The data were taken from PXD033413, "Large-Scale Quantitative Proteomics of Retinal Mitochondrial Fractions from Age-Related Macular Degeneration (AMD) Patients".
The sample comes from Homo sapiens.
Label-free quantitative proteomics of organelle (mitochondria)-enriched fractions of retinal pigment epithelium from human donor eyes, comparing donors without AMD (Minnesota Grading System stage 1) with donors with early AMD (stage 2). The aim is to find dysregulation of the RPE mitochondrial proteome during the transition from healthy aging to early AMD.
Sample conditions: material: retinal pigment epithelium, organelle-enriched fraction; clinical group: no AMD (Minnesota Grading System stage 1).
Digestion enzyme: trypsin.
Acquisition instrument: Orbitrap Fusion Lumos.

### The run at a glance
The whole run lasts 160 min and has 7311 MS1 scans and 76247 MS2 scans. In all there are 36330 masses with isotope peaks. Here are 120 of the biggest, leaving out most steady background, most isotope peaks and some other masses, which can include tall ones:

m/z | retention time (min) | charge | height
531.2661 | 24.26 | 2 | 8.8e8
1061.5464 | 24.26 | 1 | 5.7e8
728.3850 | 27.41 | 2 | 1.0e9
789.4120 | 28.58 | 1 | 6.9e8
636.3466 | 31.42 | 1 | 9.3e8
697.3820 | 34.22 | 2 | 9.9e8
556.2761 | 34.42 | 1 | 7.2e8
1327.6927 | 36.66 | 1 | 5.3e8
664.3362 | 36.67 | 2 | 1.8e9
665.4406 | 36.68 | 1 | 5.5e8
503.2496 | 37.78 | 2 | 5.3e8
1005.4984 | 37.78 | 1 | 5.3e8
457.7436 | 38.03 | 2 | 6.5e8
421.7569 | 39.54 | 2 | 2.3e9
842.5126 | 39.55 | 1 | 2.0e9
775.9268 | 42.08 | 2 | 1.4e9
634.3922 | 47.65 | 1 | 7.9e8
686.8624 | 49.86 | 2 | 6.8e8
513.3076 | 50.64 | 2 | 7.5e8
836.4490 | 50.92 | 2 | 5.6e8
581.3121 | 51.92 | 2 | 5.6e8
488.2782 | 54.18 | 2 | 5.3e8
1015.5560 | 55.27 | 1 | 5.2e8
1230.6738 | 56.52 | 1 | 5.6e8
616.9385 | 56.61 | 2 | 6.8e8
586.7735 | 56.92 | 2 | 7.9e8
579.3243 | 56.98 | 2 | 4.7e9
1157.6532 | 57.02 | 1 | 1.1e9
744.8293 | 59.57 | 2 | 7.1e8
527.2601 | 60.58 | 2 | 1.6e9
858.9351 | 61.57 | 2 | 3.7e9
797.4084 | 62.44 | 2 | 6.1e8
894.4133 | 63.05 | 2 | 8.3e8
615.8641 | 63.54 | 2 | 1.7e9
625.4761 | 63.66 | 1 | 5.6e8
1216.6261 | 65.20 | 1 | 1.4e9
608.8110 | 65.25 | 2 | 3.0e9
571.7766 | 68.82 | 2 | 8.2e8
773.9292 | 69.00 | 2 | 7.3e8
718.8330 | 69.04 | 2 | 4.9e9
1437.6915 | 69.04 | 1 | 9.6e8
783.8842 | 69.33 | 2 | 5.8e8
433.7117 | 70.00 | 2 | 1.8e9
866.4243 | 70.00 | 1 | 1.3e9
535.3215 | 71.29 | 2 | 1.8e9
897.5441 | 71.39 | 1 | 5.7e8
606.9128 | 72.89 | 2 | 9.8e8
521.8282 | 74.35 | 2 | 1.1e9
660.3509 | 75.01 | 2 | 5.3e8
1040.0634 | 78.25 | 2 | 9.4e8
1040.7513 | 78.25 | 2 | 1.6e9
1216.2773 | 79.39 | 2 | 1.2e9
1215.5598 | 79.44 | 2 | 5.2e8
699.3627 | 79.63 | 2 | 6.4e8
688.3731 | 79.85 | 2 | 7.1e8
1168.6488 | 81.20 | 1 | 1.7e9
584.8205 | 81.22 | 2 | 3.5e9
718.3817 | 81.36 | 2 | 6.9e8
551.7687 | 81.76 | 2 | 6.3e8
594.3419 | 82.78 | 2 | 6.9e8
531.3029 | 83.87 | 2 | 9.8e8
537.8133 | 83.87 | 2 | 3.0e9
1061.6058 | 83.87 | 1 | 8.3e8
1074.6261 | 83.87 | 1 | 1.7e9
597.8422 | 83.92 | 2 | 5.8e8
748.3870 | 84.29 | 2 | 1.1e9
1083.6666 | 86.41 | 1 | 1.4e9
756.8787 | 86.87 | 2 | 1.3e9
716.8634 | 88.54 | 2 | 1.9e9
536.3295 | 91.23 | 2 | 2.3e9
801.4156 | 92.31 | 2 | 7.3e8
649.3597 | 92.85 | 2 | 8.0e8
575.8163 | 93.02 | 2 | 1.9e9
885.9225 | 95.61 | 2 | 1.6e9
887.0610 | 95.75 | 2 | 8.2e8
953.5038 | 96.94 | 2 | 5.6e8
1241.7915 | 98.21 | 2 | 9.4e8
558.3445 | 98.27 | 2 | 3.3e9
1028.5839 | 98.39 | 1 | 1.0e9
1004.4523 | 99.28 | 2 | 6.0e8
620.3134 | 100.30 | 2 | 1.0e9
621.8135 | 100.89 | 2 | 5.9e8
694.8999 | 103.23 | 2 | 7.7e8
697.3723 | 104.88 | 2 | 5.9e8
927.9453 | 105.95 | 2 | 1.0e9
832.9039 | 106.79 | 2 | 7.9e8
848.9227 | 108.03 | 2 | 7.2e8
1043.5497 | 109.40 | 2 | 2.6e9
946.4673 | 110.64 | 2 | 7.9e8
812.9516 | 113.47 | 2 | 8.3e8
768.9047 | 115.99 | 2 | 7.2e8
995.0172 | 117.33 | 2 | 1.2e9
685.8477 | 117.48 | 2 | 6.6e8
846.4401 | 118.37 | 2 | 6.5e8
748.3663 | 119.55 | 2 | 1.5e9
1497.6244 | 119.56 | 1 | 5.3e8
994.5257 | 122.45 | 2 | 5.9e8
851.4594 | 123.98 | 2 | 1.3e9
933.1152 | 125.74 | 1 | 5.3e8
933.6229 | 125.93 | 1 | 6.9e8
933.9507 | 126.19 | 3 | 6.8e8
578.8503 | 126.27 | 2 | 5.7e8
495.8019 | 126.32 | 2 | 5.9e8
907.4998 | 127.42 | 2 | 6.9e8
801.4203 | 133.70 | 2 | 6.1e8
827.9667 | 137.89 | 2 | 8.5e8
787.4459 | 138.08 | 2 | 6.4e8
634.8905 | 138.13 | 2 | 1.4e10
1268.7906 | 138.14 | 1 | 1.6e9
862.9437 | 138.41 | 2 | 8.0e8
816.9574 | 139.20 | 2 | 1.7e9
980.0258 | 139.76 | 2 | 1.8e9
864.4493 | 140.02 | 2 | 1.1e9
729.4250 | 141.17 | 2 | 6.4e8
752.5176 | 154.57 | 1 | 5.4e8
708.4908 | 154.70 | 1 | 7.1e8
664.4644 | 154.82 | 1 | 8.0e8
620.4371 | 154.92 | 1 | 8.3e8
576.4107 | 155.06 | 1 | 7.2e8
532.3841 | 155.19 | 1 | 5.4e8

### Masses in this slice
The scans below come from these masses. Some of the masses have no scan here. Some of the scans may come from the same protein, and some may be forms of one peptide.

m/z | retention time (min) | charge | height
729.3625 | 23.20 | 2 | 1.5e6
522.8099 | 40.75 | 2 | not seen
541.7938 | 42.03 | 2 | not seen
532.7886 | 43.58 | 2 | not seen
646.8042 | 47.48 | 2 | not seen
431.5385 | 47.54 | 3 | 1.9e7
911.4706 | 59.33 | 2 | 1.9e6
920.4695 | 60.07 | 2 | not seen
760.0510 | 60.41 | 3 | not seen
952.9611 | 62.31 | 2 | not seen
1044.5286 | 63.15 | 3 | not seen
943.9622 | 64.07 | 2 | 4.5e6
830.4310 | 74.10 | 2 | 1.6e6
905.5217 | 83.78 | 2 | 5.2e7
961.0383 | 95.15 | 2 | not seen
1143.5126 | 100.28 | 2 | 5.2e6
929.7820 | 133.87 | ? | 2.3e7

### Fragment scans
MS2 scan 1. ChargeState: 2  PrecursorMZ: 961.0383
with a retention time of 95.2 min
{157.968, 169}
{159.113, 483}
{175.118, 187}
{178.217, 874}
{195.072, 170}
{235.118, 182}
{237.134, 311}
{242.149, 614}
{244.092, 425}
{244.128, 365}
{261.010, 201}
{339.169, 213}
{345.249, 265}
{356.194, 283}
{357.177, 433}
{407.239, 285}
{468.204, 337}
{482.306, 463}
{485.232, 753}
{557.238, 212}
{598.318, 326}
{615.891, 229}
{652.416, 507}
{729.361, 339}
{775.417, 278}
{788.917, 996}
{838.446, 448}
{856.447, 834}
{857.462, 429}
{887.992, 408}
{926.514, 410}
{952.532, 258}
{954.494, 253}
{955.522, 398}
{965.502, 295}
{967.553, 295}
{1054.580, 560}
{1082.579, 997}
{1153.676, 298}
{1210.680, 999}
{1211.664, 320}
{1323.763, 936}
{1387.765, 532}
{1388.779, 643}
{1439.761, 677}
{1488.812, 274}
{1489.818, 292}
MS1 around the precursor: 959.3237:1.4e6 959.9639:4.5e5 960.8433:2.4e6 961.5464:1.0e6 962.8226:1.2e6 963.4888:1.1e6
Putative IDs: {"LQNEILKDLSDGIHVVK": "99%"}
Fragment annotation:
- y11, 1210.680
- y10, 1082.579
- b14(2+), 788.917
- y12, 1323.763
- b4, 485.232
- b13, 1439.761
- b2, 242.149
- y6, 652.416
- y4, 482.306
- b15(2+), 838.446
- internal-NEI, 357.177
- internal-NE, 244.092
- b16(2+), 887.992
- internal-KD, 244.128
- b4-NH3, 468.204
- b5, 598.318
- internal-HV, 237.134
- y9, 967.553
- internal-GIHV, 407.239
- b3, 356.194
- y3, 345.249
- p-NH3(2+), 952.532
- b3-NH3, 339.169

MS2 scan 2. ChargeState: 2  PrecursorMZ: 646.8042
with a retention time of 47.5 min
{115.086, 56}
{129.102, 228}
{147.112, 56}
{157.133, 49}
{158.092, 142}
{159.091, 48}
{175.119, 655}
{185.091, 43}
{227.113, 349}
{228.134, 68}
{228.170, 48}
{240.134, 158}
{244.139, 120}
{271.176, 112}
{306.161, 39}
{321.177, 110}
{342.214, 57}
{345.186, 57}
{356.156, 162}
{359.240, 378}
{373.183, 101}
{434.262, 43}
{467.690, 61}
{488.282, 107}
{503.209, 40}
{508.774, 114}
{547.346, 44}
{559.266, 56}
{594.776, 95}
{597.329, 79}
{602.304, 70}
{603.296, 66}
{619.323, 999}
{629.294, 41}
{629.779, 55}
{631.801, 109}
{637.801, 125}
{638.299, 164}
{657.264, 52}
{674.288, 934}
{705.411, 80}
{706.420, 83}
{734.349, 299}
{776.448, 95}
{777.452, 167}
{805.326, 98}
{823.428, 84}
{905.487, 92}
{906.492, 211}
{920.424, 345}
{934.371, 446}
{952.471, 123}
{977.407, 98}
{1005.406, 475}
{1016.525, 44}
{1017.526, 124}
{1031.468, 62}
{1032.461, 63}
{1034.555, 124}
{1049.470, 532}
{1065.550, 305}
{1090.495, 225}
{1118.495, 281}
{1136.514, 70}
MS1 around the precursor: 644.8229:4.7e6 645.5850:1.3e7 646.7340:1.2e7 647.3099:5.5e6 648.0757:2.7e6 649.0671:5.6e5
Putative IDs: {"SREWDMEALR": "99%"}
Fragment annotation:
- y5, 619.323
- b5, 674.288
- y1, 175.119
- y8, 1049.470
- b8, 1005.406
- b7, 934.371
- y3, 359.240
- b2-NH3, 227.113
- y7, 920.424
- y6, 734.349
- b9, 1118.495
- a9, 1090.495
- p-H2O(2+) iso1, 638.299
- b3-NH3, 356.156
- y1-NH3, 158.092
- p-H2O(2+), 637.801
- b2, 244.139
- y2-NH3, 271.176
- y4, 488.282
- b3, 373.183
- b6, 805.326
- a8, 977.407
- y9-NH3(2+), 594.776
- y9(2+), 603.296
- y8-H2O, 1031.468
- b7(2+), 467.690
- y3-NH3, 342.214
- a3, 345.186
- b4, 559.266
- b5-NH3, 657.264
- imm W, 159.091
- b8(2+), 503.209

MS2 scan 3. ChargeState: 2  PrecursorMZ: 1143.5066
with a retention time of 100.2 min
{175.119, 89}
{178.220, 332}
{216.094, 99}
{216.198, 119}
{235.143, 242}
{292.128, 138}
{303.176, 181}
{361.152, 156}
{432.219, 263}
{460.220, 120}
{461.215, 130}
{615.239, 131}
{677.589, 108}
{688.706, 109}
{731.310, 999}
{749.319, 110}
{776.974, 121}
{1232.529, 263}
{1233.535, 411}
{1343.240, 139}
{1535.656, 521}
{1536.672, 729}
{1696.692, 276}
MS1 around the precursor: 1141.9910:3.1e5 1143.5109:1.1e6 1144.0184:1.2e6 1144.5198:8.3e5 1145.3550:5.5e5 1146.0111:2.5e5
Putative IDs: none found

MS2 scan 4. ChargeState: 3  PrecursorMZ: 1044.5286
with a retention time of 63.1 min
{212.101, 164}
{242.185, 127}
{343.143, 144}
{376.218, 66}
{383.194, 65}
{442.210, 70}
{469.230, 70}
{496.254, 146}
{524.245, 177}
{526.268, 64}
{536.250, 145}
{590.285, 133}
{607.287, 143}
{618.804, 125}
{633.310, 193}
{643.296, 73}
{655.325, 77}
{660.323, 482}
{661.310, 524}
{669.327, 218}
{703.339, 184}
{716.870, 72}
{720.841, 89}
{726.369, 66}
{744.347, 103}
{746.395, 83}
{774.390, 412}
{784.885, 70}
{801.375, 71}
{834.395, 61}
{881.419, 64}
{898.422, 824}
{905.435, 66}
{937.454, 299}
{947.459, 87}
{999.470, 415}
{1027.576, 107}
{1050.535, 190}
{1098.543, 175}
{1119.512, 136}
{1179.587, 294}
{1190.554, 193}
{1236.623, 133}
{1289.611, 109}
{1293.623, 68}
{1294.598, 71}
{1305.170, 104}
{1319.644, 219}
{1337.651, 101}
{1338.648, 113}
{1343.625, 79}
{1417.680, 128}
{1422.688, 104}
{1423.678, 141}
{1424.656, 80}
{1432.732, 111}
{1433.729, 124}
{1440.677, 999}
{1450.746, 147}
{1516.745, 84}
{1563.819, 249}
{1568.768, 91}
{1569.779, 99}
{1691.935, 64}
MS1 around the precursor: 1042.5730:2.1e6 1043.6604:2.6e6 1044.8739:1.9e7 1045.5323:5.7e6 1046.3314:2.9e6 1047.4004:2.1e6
Putative IDs: {"ALSDHHIYLEGTLLKPNMVTPGHAC(+57.02)TQK": "99%"}
Fragment annotation:
- y13, 1440.677
- y8, 898.422
- b6, 661.310
- b12-H2O(2+), 660.323
- y9, 999.470
- b7, 774.390
- b8, 937.454
- b10, 1179.587
- b14, 1563.819
- b12-H2O, 1319.644
- b12(2+), 669.327
- a6, 633.310
- b9, 1050.535
- b5, 524.245
- y10, 1098.543
- internal-PN, 212.101
- b13, 1450.746
- a5, 496.254
- y4, 536.250
- internal-PNM, 343.143
- y5, 607.287
- b10(2+), 590.285
- internal-LK, 242.185
- b11(2+), 618.804
- b13-H2O iso1, 1433.729
- b12 iso1, 1338.648
- b13-H2O, 1432.732
- y6, 744.347
- b12, 1337.651
- y14 iso1, 1569.779
- y14, 1568.768
- y13(2+), 720.841
- a7, 746.395
- y12, 1343.625
- b6-H2O, 643.296
- b13-H2O(2+), 716.870
- y7, 801.375
- internal-PNMV, 442.210
- y14(2+), 784.885
- b8(2+), 469.230
- y3, 376.218
- b15, 1691.935

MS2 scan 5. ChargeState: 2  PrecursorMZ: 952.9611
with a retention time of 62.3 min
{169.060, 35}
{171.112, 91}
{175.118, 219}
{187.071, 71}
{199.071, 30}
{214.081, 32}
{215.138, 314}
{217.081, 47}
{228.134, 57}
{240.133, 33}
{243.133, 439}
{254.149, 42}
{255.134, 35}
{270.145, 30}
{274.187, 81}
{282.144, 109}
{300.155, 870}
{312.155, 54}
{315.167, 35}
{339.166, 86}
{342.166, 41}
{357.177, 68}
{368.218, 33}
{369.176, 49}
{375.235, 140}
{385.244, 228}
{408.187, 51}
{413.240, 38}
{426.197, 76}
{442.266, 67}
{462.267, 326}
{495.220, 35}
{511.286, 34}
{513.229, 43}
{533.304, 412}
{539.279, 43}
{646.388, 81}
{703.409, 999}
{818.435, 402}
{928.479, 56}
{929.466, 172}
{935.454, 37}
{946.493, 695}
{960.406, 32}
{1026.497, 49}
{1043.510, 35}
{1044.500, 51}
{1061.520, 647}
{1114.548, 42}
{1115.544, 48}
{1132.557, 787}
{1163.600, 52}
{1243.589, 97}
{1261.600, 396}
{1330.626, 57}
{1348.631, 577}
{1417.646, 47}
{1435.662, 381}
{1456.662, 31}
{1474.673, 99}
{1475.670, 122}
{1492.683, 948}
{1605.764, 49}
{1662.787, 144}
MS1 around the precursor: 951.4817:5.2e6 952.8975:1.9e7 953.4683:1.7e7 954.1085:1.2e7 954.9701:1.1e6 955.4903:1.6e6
Putative IDs: {"LEGLGSSEADQDGLASTVR": "99%"}
Fragment annotation:
- y7, 703.409
- y15, 1492.683
- b3, 300.155
- y11, 1132.557
- y9, 946.493
- y10, 1061.520
- y13, 1348.631
- b2, 243.133
- y5, 533.304
- y8, 818.435
- y12, 1261.600
- y14, 1435.662
- y4, 462.267
- a2, 215.138
- a4, 385.244
- y1, 175.118
- y9-NH3, 929.466
- y17, 1662.787
- y3, 375.235
- y15-NH3, 1475.670
- b3-H2O, 282.144
- y15-H2O, 1474.673
- y12-H2O, 1243.589
- internal-GL, 171.112
- y2, 274.187
- y6, 646.388
- internal-EG, 187.071
- internal-EGLG, 357.177
- internal-GLG, 228.134
- y13-H2O, 1330.626
- y9-H2O, 928.479
- y10-NH3, 1044.500
- y16, 1605.764
- y11-H2O iso1, 1115.544
- y14-H2O, 1417.646
- internal-SE, 217.081
- b6-H2O, 539.279
- y11-H2O, 1114.548
- b4, 413.240
- internal-EG-H2O, 169.060
- y10-H2O, 1043.510
- internal-GLGS, 315.167
- internal-SE-H2O, 199.071

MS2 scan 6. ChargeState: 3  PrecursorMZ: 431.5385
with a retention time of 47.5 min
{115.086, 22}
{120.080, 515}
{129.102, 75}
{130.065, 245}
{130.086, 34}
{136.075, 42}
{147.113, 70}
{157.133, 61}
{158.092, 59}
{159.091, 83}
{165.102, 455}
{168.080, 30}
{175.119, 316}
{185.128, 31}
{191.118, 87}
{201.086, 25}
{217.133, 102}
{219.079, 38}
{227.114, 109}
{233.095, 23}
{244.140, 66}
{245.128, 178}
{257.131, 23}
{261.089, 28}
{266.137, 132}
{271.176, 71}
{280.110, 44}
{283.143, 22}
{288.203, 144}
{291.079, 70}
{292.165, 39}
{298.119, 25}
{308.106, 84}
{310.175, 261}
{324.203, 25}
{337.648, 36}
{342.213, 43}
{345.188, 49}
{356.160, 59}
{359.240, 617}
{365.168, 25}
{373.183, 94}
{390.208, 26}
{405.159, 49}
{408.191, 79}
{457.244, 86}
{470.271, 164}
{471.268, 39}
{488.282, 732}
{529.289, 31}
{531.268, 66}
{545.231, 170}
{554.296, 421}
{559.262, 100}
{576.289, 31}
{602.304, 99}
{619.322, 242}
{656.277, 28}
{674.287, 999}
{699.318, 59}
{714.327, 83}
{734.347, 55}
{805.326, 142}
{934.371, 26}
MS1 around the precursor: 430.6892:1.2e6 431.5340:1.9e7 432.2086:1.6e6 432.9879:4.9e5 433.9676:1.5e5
Same neutral mass as scan 2, in a different charge state and at about the same time. The peaks in common include scan 2's b5, b6, b7, y1, y3, y4, y5 and y6.
Putative IDs: {"SREWDMEALR": "99%"}
Fragment annotation:
- b5, 674.287
- y4, 488.282
- y3, 359.240
- y1, 175.119
- y5, 619.322
- y4-H2O, 470.271
- y2, 288.203
- b6, 805.326
- b2-NH3, 227.114
- b4, 559.262
- b3, 373.183
- imm W, 159.091
- y2-NH3, 271.176
- b2, 244.140
- a4, 531.268
- internal-AL-CO, 157.133
- y1-NH3, 158.092
- b3-NH3, 356.160
- y6, 734.347
- a3, 345.188
- y3-NH3, 342.213
- b5(2+), 337.648
- internal-AL, 185.128
- internal-ME, 261.089
- b5-H2O, 656.277
- b7, 934.371
- internal-EA, 201.086
- internal-ME-CO, 233.095

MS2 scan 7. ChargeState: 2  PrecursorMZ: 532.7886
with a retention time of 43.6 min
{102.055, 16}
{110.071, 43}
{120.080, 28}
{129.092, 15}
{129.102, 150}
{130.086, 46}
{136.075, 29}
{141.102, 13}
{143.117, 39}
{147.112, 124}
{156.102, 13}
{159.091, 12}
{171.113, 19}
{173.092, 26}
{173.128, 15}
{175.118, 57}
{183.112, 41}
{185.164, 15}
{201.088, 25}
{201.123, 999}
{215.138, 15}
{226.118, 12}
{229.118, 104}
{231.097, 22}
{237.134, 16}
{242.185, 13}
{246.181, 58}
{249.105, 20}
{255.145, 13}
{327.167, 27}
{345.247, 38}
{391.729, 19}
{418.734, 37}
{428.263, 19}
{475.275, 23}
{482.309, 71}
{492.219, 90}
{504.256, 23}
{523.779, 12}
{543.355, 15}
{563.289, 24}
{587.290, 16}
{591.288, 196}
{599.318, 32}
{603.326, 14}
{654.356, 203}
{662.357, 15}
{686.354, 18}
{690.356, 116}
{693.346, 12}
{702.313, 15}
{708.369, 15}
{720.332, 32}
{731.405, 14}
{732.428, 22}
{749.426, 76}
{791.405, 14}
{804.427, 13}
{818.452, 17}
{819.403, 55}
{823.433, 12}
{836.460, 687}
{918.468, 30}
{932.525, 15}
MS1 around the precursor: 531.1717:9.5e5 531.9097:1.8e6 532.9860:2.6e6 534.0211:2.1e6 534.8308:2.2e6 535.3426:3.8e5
Putative IDs: {"DLSD(-18.01)GIHVVK": "85%"}
Fragment annotation:
- a2, 201.123
- y8, 836.460
- y1-H2O, 129.102
- y1, 147.112
- b2, 229.118
- y7, 749.426
- y4, 482.309
- y2, 246.181
- b8, 819.403
- y1-NH3, 130.086
- imm H, 110.071
- internal-GI-CO, 143.117
- y3, 345.247
- y8(2+), 418.734
- b7, 720.332
- b9, 918.468
- y9(2+), 475.275
- internal-GI, 171.113
- y8-H2O, 818.452
- internal-HV, 237.134
- y9-NH3, 932.525
- b7-H2O, 702.313
- a8, 791.405
- p-H2O(2+), 523.779

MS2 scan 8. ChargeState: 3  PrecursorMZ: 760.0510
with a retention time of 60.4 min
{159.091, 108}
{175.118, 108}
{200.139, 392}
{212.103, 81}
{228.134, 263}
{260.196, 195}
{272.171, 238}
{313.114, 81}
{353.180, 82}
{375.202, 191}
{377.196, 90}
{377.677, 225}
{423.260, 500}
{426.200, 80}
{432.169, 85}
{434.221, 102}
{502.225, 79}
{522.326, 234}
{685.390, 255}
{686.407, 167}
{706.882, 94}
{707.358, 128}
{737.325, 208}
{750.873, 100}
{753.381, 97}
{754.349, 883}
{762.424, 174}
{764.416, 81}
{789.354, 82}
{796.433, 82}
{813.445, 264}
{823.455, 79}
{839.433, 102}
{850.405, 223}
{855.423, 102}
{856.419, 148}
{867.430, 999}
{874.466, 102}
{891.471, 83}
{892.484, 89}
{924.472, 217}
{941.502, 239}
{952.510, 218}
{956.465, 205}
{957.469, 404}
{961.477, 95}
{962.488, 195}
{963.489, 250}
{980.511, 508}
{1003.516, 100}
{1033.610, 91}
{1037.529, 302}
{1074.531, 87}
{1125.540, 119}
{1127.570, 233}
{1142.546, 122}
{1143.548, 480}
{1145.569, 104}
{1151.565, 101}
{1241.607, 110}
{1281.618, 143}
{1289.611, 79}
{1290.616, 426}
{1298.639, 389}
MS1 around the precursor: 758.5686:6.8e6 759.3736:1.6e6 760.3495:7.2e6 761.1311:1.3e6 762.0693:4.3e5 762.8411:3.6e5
Putative IDs: {"NPQREEIIGNGEQQYVYLK": "99%"}
Fragment annotation:
- b7, 867.430
- b6, 754.349
- b8, 980.511
- y3, 423.260
- y11, 1298.639
- b9, 1037.529
- y6, 813.445
- y5, 685.390
- b8-NH3, 963.489
- y7, 941.502
- y4, 522.326
- y9, 1127.570
- b6(2+), 377.677
- b7-NH3, 850.405
- y7-NH3, 924.472
- b6-NH3, 737.325
- y2, 260.196
- y11-NH3, 1281.618
- y10, 1241.607
- a7, 839.433
- b7(2+), 434.221
- b10, 1151.565
- y16-NH3(2+), 961.477
- y6-NH3, 796.433
- b2, 212.103
- internal-YVY, 426.200
Likely interfering peptide: NLFWTSYDTNKK, charge 2, m/z 758.87; its peaks: b2 228.134, b3 375.202, y7 855.423, y8 956.465, y9 1142.546, y10 1289.611

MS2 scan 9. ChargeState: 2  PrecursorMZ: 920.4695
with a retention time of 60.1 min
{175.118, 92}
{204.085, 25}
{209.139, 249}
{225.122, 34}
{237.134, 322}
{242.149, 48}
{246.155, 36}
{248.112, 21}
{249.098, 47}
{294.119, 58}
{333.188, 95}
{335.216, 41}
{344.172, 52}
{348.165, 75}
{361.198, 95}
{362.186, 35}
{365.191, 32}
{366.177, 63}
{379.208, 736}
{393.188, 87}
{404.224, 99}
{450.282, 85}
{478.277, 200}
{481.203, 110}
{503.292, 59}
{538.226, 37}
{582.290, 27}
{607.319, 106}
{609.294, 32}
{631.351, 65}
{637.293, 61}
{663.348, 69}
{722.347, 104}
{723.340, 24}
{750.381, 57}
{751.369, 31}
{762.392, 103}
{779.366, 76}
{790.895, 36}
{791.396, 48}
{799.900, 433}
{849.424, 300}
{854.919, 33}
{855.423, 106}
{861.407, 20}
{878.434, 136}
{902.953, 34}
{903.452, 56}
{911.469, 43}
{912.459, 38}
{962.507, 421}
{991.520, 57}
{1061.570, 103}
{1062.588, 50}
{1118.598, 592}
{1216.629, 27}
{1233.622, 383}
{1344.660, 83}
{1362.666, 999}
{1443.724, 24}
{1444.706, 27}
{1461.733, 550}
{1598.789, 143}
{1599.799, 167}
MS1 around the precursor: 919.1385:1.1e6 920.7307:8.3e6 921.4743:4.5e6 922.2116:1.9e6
Putative IDs: {"LQHVEDGVLSMQVASAR": "99%"}
Fragment annotation:
- y13, 1362.666
- b3, 379.208
- y11, 1118.598
- y14, 1461.733
- y15(2+), 799.900
- y9, 962.507
- y12, 1233.622
- internal-HV, 237.134
- y8, 849.424
- internal-HV-CO, 209.139
- b4, 478.277
- y15 iso1, 1599.799
- y15, 1598.789
- b8, 878.434
- internal-HVED, 481.203
- b5, 607.319
- y16-NH3(2+), 855.423
- b6, 722.347
- y7, 762.392
- y10, 1061.570
- y4, 404.224
- b3-H2O, 361.198
- y3, 333.188
- y1, 175.118
- a4, 450.282
- y13-H2O, 1344.660
- b7, 779.366
- internal-HVE-H2O, 348.165
- y6, 631.351
- internal-HVE, 366.177
- y5, 503.292
- b9, 991.520
- b2, 242.149
- y15-H2O(2+) iso1, 791.396
- p-H2O(2+), 911.469
- y2, 246.155
- y15-H2O(2+), 790.895
- b3-NH3, 362.186
- b2-NH3, 225.122
- y16-H2O(2+), 854.919
- internal-QHV, 365.191
- a7, 751.369
- y14-NH3, 1444.706
- y14-H2O, 1443.724
- b8-NH3, 861.407

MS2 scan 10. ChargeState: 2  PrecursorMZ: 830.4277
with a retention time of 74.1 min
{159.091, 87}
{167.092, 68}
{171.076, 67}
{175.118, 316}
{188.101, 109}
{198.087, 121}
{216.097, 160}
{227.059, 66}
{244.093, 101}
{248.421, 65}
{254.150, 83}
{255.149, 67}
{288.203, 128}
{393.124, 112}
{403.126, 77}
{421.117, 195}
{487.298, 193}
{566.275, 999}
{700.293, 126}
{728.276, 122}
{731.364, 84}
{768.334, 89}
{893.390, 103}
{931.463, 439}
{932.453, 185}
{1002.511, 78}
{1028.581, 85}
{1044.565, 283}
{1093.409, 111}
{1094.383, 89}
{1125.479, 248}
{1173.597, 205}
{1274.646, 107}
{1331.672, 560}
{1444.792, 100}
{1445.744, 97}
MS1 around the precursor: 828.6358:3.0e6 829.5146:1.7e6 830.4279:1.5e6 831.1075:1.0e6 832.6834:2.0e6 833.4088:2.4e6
Putative IDs: {"NTLGTEITVEDQLAR": "99%"}
Fragment annotation:
- y12, 1331.672
- y1, 175.118
- y9, 1044.565
- y10, 1173.597
- y4, 487.298
- b2, 216.097
- b2-H2O, 198.087
- a2, 188.101
- y11, 1274.646
- y6, 731.364

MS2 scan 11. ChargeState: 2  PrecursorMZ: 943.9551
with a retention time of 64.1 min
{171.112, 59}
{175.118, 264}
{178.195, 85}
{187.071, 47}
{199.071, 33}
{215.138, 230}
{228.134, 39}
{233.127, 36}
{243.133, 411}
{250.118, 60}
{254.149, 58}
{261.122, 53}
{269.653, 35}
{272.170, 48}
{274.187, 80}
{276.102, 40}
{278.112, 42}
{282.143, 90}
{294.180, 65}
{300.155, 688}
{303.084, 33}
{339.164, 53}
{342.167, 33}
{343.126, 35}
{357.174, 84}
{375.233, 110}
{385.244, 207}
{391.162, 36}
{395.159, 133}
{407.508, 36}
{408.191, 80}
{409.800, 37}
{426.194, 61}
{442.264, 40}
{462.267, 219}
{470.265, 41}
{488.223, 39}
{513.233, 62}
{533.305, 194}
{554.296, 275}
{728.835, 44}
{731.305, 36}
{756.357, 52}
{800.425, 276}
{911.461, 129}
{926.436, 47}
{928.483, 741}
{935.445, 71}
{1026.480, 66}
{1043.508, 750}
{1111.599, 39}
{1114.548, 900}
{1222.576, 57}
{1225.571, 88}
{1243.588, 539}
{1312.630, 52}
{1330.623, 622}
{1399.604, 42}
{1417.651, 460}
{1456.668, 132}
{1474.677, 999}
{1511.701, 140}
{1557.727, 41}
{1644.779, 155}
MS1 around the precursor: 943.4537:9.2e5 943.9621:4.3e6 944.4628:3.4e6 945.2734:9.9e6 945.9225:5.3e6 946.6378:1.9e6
Compared with scan 5, the neutral mass is about 18.01 Da lighter. Recurring here: that scan's b2, b3, y1, y2, y3, y4 and y5. Shifted by that mass: scan 5's y8 to 800.425, y9 to 928.483, y10 to 1043.508, y11 to 1114.548, y12 to 1243.588.
Putative IDs: {"LEGLGSSEADQD(-18.01)GLASTVR": "85%"}
Fragment annotation:
- y15, 1474.677
- y11, 1114.548
- y10, 1043.508
- y9, 928.483
- b3, 300.155
- y13, 1330.623
- y12, 1243.588
- y14, 1417.651
- b2, 243.133
- y8, 800.425
- y1, 175.118
- a2, 215.138
- y4, 462.267
- y5, 533.305
- y17, 1644.779
- y15-H2O, 1456.668
- y9-NH3, 911.461
- y3, 375.233
- b3-H2O, 282.143
- y12-H2O, 1225.571
- internal-EGLG, 357.174
- y2, 274.187
- p-NH3(2+), 935.445
- y10-NH3, 1026.480
- internal-GL, 171.112
- internal-D(-18.01)GLA, 339.164
- internal-EG, 187.071
- y15-H2O(2+), 728.835
- b5, 470.265
- a5, 442.264
- internal-GLG, 228.134

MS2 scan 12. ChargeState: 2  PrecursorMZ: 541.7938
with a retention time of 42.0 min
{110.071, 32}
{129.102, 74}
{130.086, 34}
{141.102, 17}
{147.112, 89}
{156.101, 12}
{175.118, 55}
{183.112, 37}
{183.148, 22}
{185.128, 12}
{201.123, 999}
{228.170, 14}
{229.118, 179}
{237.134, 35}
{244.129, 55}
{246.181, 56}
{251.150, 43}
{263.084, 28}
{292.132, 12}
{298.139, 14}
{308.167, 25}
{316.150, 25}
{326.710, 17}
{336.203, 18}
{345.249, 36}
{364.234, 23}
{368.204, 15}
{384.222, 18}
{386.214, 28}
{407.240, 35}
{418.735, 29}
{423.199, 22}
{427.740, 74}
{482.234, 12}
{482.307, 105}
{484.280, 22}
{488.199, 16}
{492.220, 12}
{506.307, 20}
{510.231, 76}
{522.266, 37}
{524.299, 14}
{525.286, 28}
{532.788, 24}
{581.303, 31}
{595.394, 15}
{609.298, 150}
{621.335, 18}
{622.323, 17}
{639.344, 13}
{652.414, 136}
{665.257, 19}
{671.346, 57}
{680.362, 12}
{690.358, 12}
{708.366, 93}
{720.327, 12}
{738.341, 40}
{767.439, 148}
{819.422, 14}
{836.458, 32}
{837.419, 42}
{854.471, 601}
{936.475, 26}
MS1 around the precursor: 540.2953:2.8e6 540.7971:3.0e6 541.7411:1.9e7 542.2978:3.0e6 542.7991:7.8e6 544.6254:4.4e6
Relative to scan 7, this peptide measures about 18.01 Da heavier. The peaks in common include scan 7's b2, y1, y2, y3 and y4. Moved by the same mass, divided by the ion's charge: scan 7's b7 to 738.341, b9 to 936.475, y7 to 767.439, y8 to 854.471, y8(2+) to 427.740.
Putative IDs: {"DLSDGIHVVK": "99%"}
Fragment annotation:
- a2, 201.123
- y8, 854.471
- b2, 229.118
- y7, 767.439
- y6, 652.414
- y4, 482.307
- y1, 147.112
- y1-H2O, 129.102
- y8(2+), 427.740
- y2, 246.181
- internal-IH, 251.150
- b7, 738.341
- y3, 345.249
- internal-GIHV, 407.240
- internal-HV, 237.134
- y1-NH3, 130.086
- y8-H2O, 836.458
- imm H, 110.071
- y8-H2O(2+), 418.735
- b9, 936.475
- b3, 316.150
- p-H2O(2+), 532.788
- internal-DGIH, 423.199
- y9(2+), 484.280
- internal-HVV, 336.203
- y7(2+), 384.222
- y6(2+), 326.710
- b5, 488.199
- y5, 595.394
- y2-H2O, 228.170
- b3-H2O, 298.139
- b7-H2O, 720.327

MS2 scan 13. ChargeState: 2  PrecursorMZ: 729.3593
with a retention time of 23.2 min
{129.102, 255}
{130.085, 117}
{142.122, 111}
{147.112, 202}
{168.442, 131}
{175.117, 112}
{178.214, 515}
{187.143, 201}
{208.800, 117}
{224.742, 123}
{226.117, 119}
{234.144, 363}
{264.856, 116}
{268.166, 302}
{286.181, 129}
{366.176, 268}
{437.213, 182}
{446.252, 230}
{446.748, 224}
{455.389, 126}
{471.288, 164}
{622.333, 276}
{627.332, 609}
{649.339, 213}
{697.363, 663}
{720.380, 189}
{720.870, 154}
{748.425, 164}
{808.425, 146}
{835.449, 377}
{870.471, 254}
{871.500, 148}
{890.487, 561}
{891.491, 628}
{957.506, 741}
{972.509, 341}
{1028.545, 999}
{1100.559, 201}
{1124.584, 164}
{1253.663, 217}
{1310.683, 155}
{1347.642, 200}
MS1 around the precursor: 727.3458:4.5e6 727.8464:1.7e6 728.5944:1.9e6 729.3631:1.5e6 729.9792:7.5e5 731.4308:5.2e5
Putative IDs: {"M(+15.99)GPGAASGGERPNLK": "99%"}
Fragment annotation:
- y10, 1028.545
- y9, 957.506
- p-CH4SO(2+), 697.363
- y13(2+), 627.332
- b5-CH4SO, 366.176
- y1-H2O, 129.102
- y8, 870.471
- y13, 1253.663
- y1, 147.112
- b6-CH4SO, 437.213
- y4, 471.288
- y14, 1310.683
- internal-PGA, 226.117
- y1-NH3, 130.085

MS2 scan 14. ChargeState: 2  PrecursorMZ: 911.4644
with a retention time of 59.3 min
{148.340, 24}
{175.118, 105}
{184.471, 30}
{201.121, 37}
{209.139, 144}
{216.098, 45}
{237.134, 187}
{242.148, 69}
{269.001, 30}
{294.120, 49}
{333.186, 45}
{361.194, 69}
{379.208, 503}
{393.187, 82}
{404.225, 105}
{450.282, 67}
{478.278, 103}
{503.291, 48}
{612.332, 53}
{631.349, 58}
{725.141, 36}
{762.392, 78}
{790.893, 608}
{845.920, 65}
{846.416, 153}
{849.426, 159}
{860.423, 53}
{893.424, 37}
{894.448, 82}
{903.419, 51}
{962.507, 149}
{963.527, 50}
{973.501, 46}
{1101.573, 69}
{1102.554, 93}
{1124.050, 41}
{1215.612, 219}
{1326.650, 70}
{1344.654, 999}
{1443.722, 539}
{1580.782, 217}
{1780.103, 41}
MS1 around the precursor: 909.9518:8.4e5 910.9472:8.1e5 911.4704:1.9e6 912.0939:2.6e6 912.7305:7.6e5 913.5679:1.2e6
Compared with scan 9, this peptide measures about 18.01 Da lighter. Shared peaks include that scan's y1, y3, y4, y5, y6, y7, y8 and y9. Shifted by that mass: that scan's b8 to 860.423, b9 to 973.501, y12 to 1215.612, y13 to 1344.654, y14 to 1443.722.
Putative IDs: {"LQHVED(-18.01)GVLSMQVASAR": "90%"}
Fragment annotation:
- y13, 1344.654
- y15(2+), 790.893
- y14, 1443.722
- b3, 379.208
- y12, 1215.612
- y15, 1580.782
- internal-HV, 237.134
- y8, 849.426
- y16-NH3(2+), 846.416
- y9, 962.507
- internal-HV-CO, 209.139
- y1, 175.118
- y4, 404.225
- b4, 478.278
- y7, 762.392
- y13-H2O, 1326.650
- y11-NH3, 1101.573
- b3-H2O, 361.194
- b2, 242.148
- a4, 450.282
- y16-H2O(2+), 845.920
- y6, 631.349
- b8, 860.423
- y5, 503.291
- b9, 973.501
- y3, 333.186
- internal-LS, 201.121

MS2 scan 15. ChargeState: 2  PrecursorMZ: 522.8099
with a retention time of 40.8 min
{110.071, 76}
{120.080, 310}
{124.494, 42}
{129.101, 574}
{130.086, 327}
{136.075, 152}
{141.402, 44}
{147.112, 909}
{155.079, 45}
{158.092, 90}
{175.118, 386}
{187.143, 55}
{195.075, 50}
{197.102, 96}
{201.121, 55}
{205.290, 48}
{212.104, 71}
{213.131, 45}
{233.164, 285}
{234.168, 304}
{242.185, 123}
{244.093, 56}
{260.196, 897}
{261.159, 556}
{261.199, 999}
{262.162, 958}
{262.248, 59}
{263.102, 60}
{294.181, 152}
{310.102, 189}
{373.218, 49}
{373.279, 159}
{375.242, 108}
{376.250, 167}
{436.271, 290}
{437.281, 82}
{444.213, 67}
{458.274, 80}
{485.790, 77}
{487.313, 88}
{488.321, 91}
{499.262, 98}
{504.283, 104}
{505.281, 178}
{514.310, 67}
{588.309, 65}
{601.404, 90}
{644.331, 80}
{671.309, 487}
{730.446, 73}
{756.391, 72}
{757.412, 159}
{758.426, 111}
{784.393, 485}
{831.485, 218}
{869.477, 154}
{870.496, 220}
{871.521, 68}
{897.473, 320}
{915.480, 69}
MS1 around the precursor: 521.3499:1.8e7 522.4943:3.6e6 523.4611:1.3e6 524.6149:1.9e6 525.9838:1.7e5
Putative IDs: {"GRTELSLLR": "90%"}
Fragment annotation:
- y1, 175.118
- b8, 870.496
- y7, 831.485
- b7, 757.412
- b2-NH3, 197.102
- y4, 488.321
- y1-NH3, 158.092
- y5, 601.404
- b6, 644.331
- y8-NH3(2+), 485.790
- y6, 730.446
- b4, 444.213

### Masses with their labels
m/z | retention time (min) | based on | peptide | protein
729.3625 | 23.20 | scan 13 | M(+15.99)GPGAASGGERPNLK | RAB1B (or a close relative)
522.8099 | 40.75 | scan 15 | GRTELSLLR | TAPT1
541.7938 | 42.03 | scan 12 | DLSDGIHVVK | CKAP4
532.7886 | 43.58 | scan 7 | DLSD(-18.01)GIHVVK | CKAP4
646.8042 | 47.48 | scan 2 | SREWDMEALR | CKAP4
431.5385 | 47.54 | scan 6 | SREWDMEALR | CKAP4
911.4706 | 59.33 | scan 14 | LQHVED(-18.01)GVLSMQVASAR | CKAP4
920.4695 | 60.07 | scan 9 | LQHVEDGVLSMQVASAR | CKAP4
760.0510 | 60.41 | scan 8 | NPQREEIIGNGEQQYVYLK | LACTB2
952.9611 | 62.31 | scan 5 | LEGLGSSEADQDGLASTVR | CKAP4
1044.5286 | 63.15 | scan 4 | ALSDHHIYLEGTLLKPNMVTPGHAC(+57.02)TQK | ALDOA
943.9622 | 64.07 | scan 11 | LEGLGSSEADQD(-18.01)GLASTVR | CKAP4
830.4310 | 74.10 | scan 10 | NTLGTEITVEDQLAR | VDAC1
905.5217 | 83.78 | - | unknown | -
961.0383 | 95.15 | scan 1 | LQNEILKDLSDGIHVVK | CKAP4
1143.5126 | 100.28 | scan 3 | unknown | -
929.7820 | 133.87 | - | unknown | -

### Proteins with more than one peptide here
- Scans 1, 2, 5, 6, 7, 9, 11, 12 and 14: 5 peptides of Cytoskeleton-associated protein 4 (CKAP4, Q07065). These scans cover residues 207-223, 302-311, 413-429 and 455-473 of its 602 residues.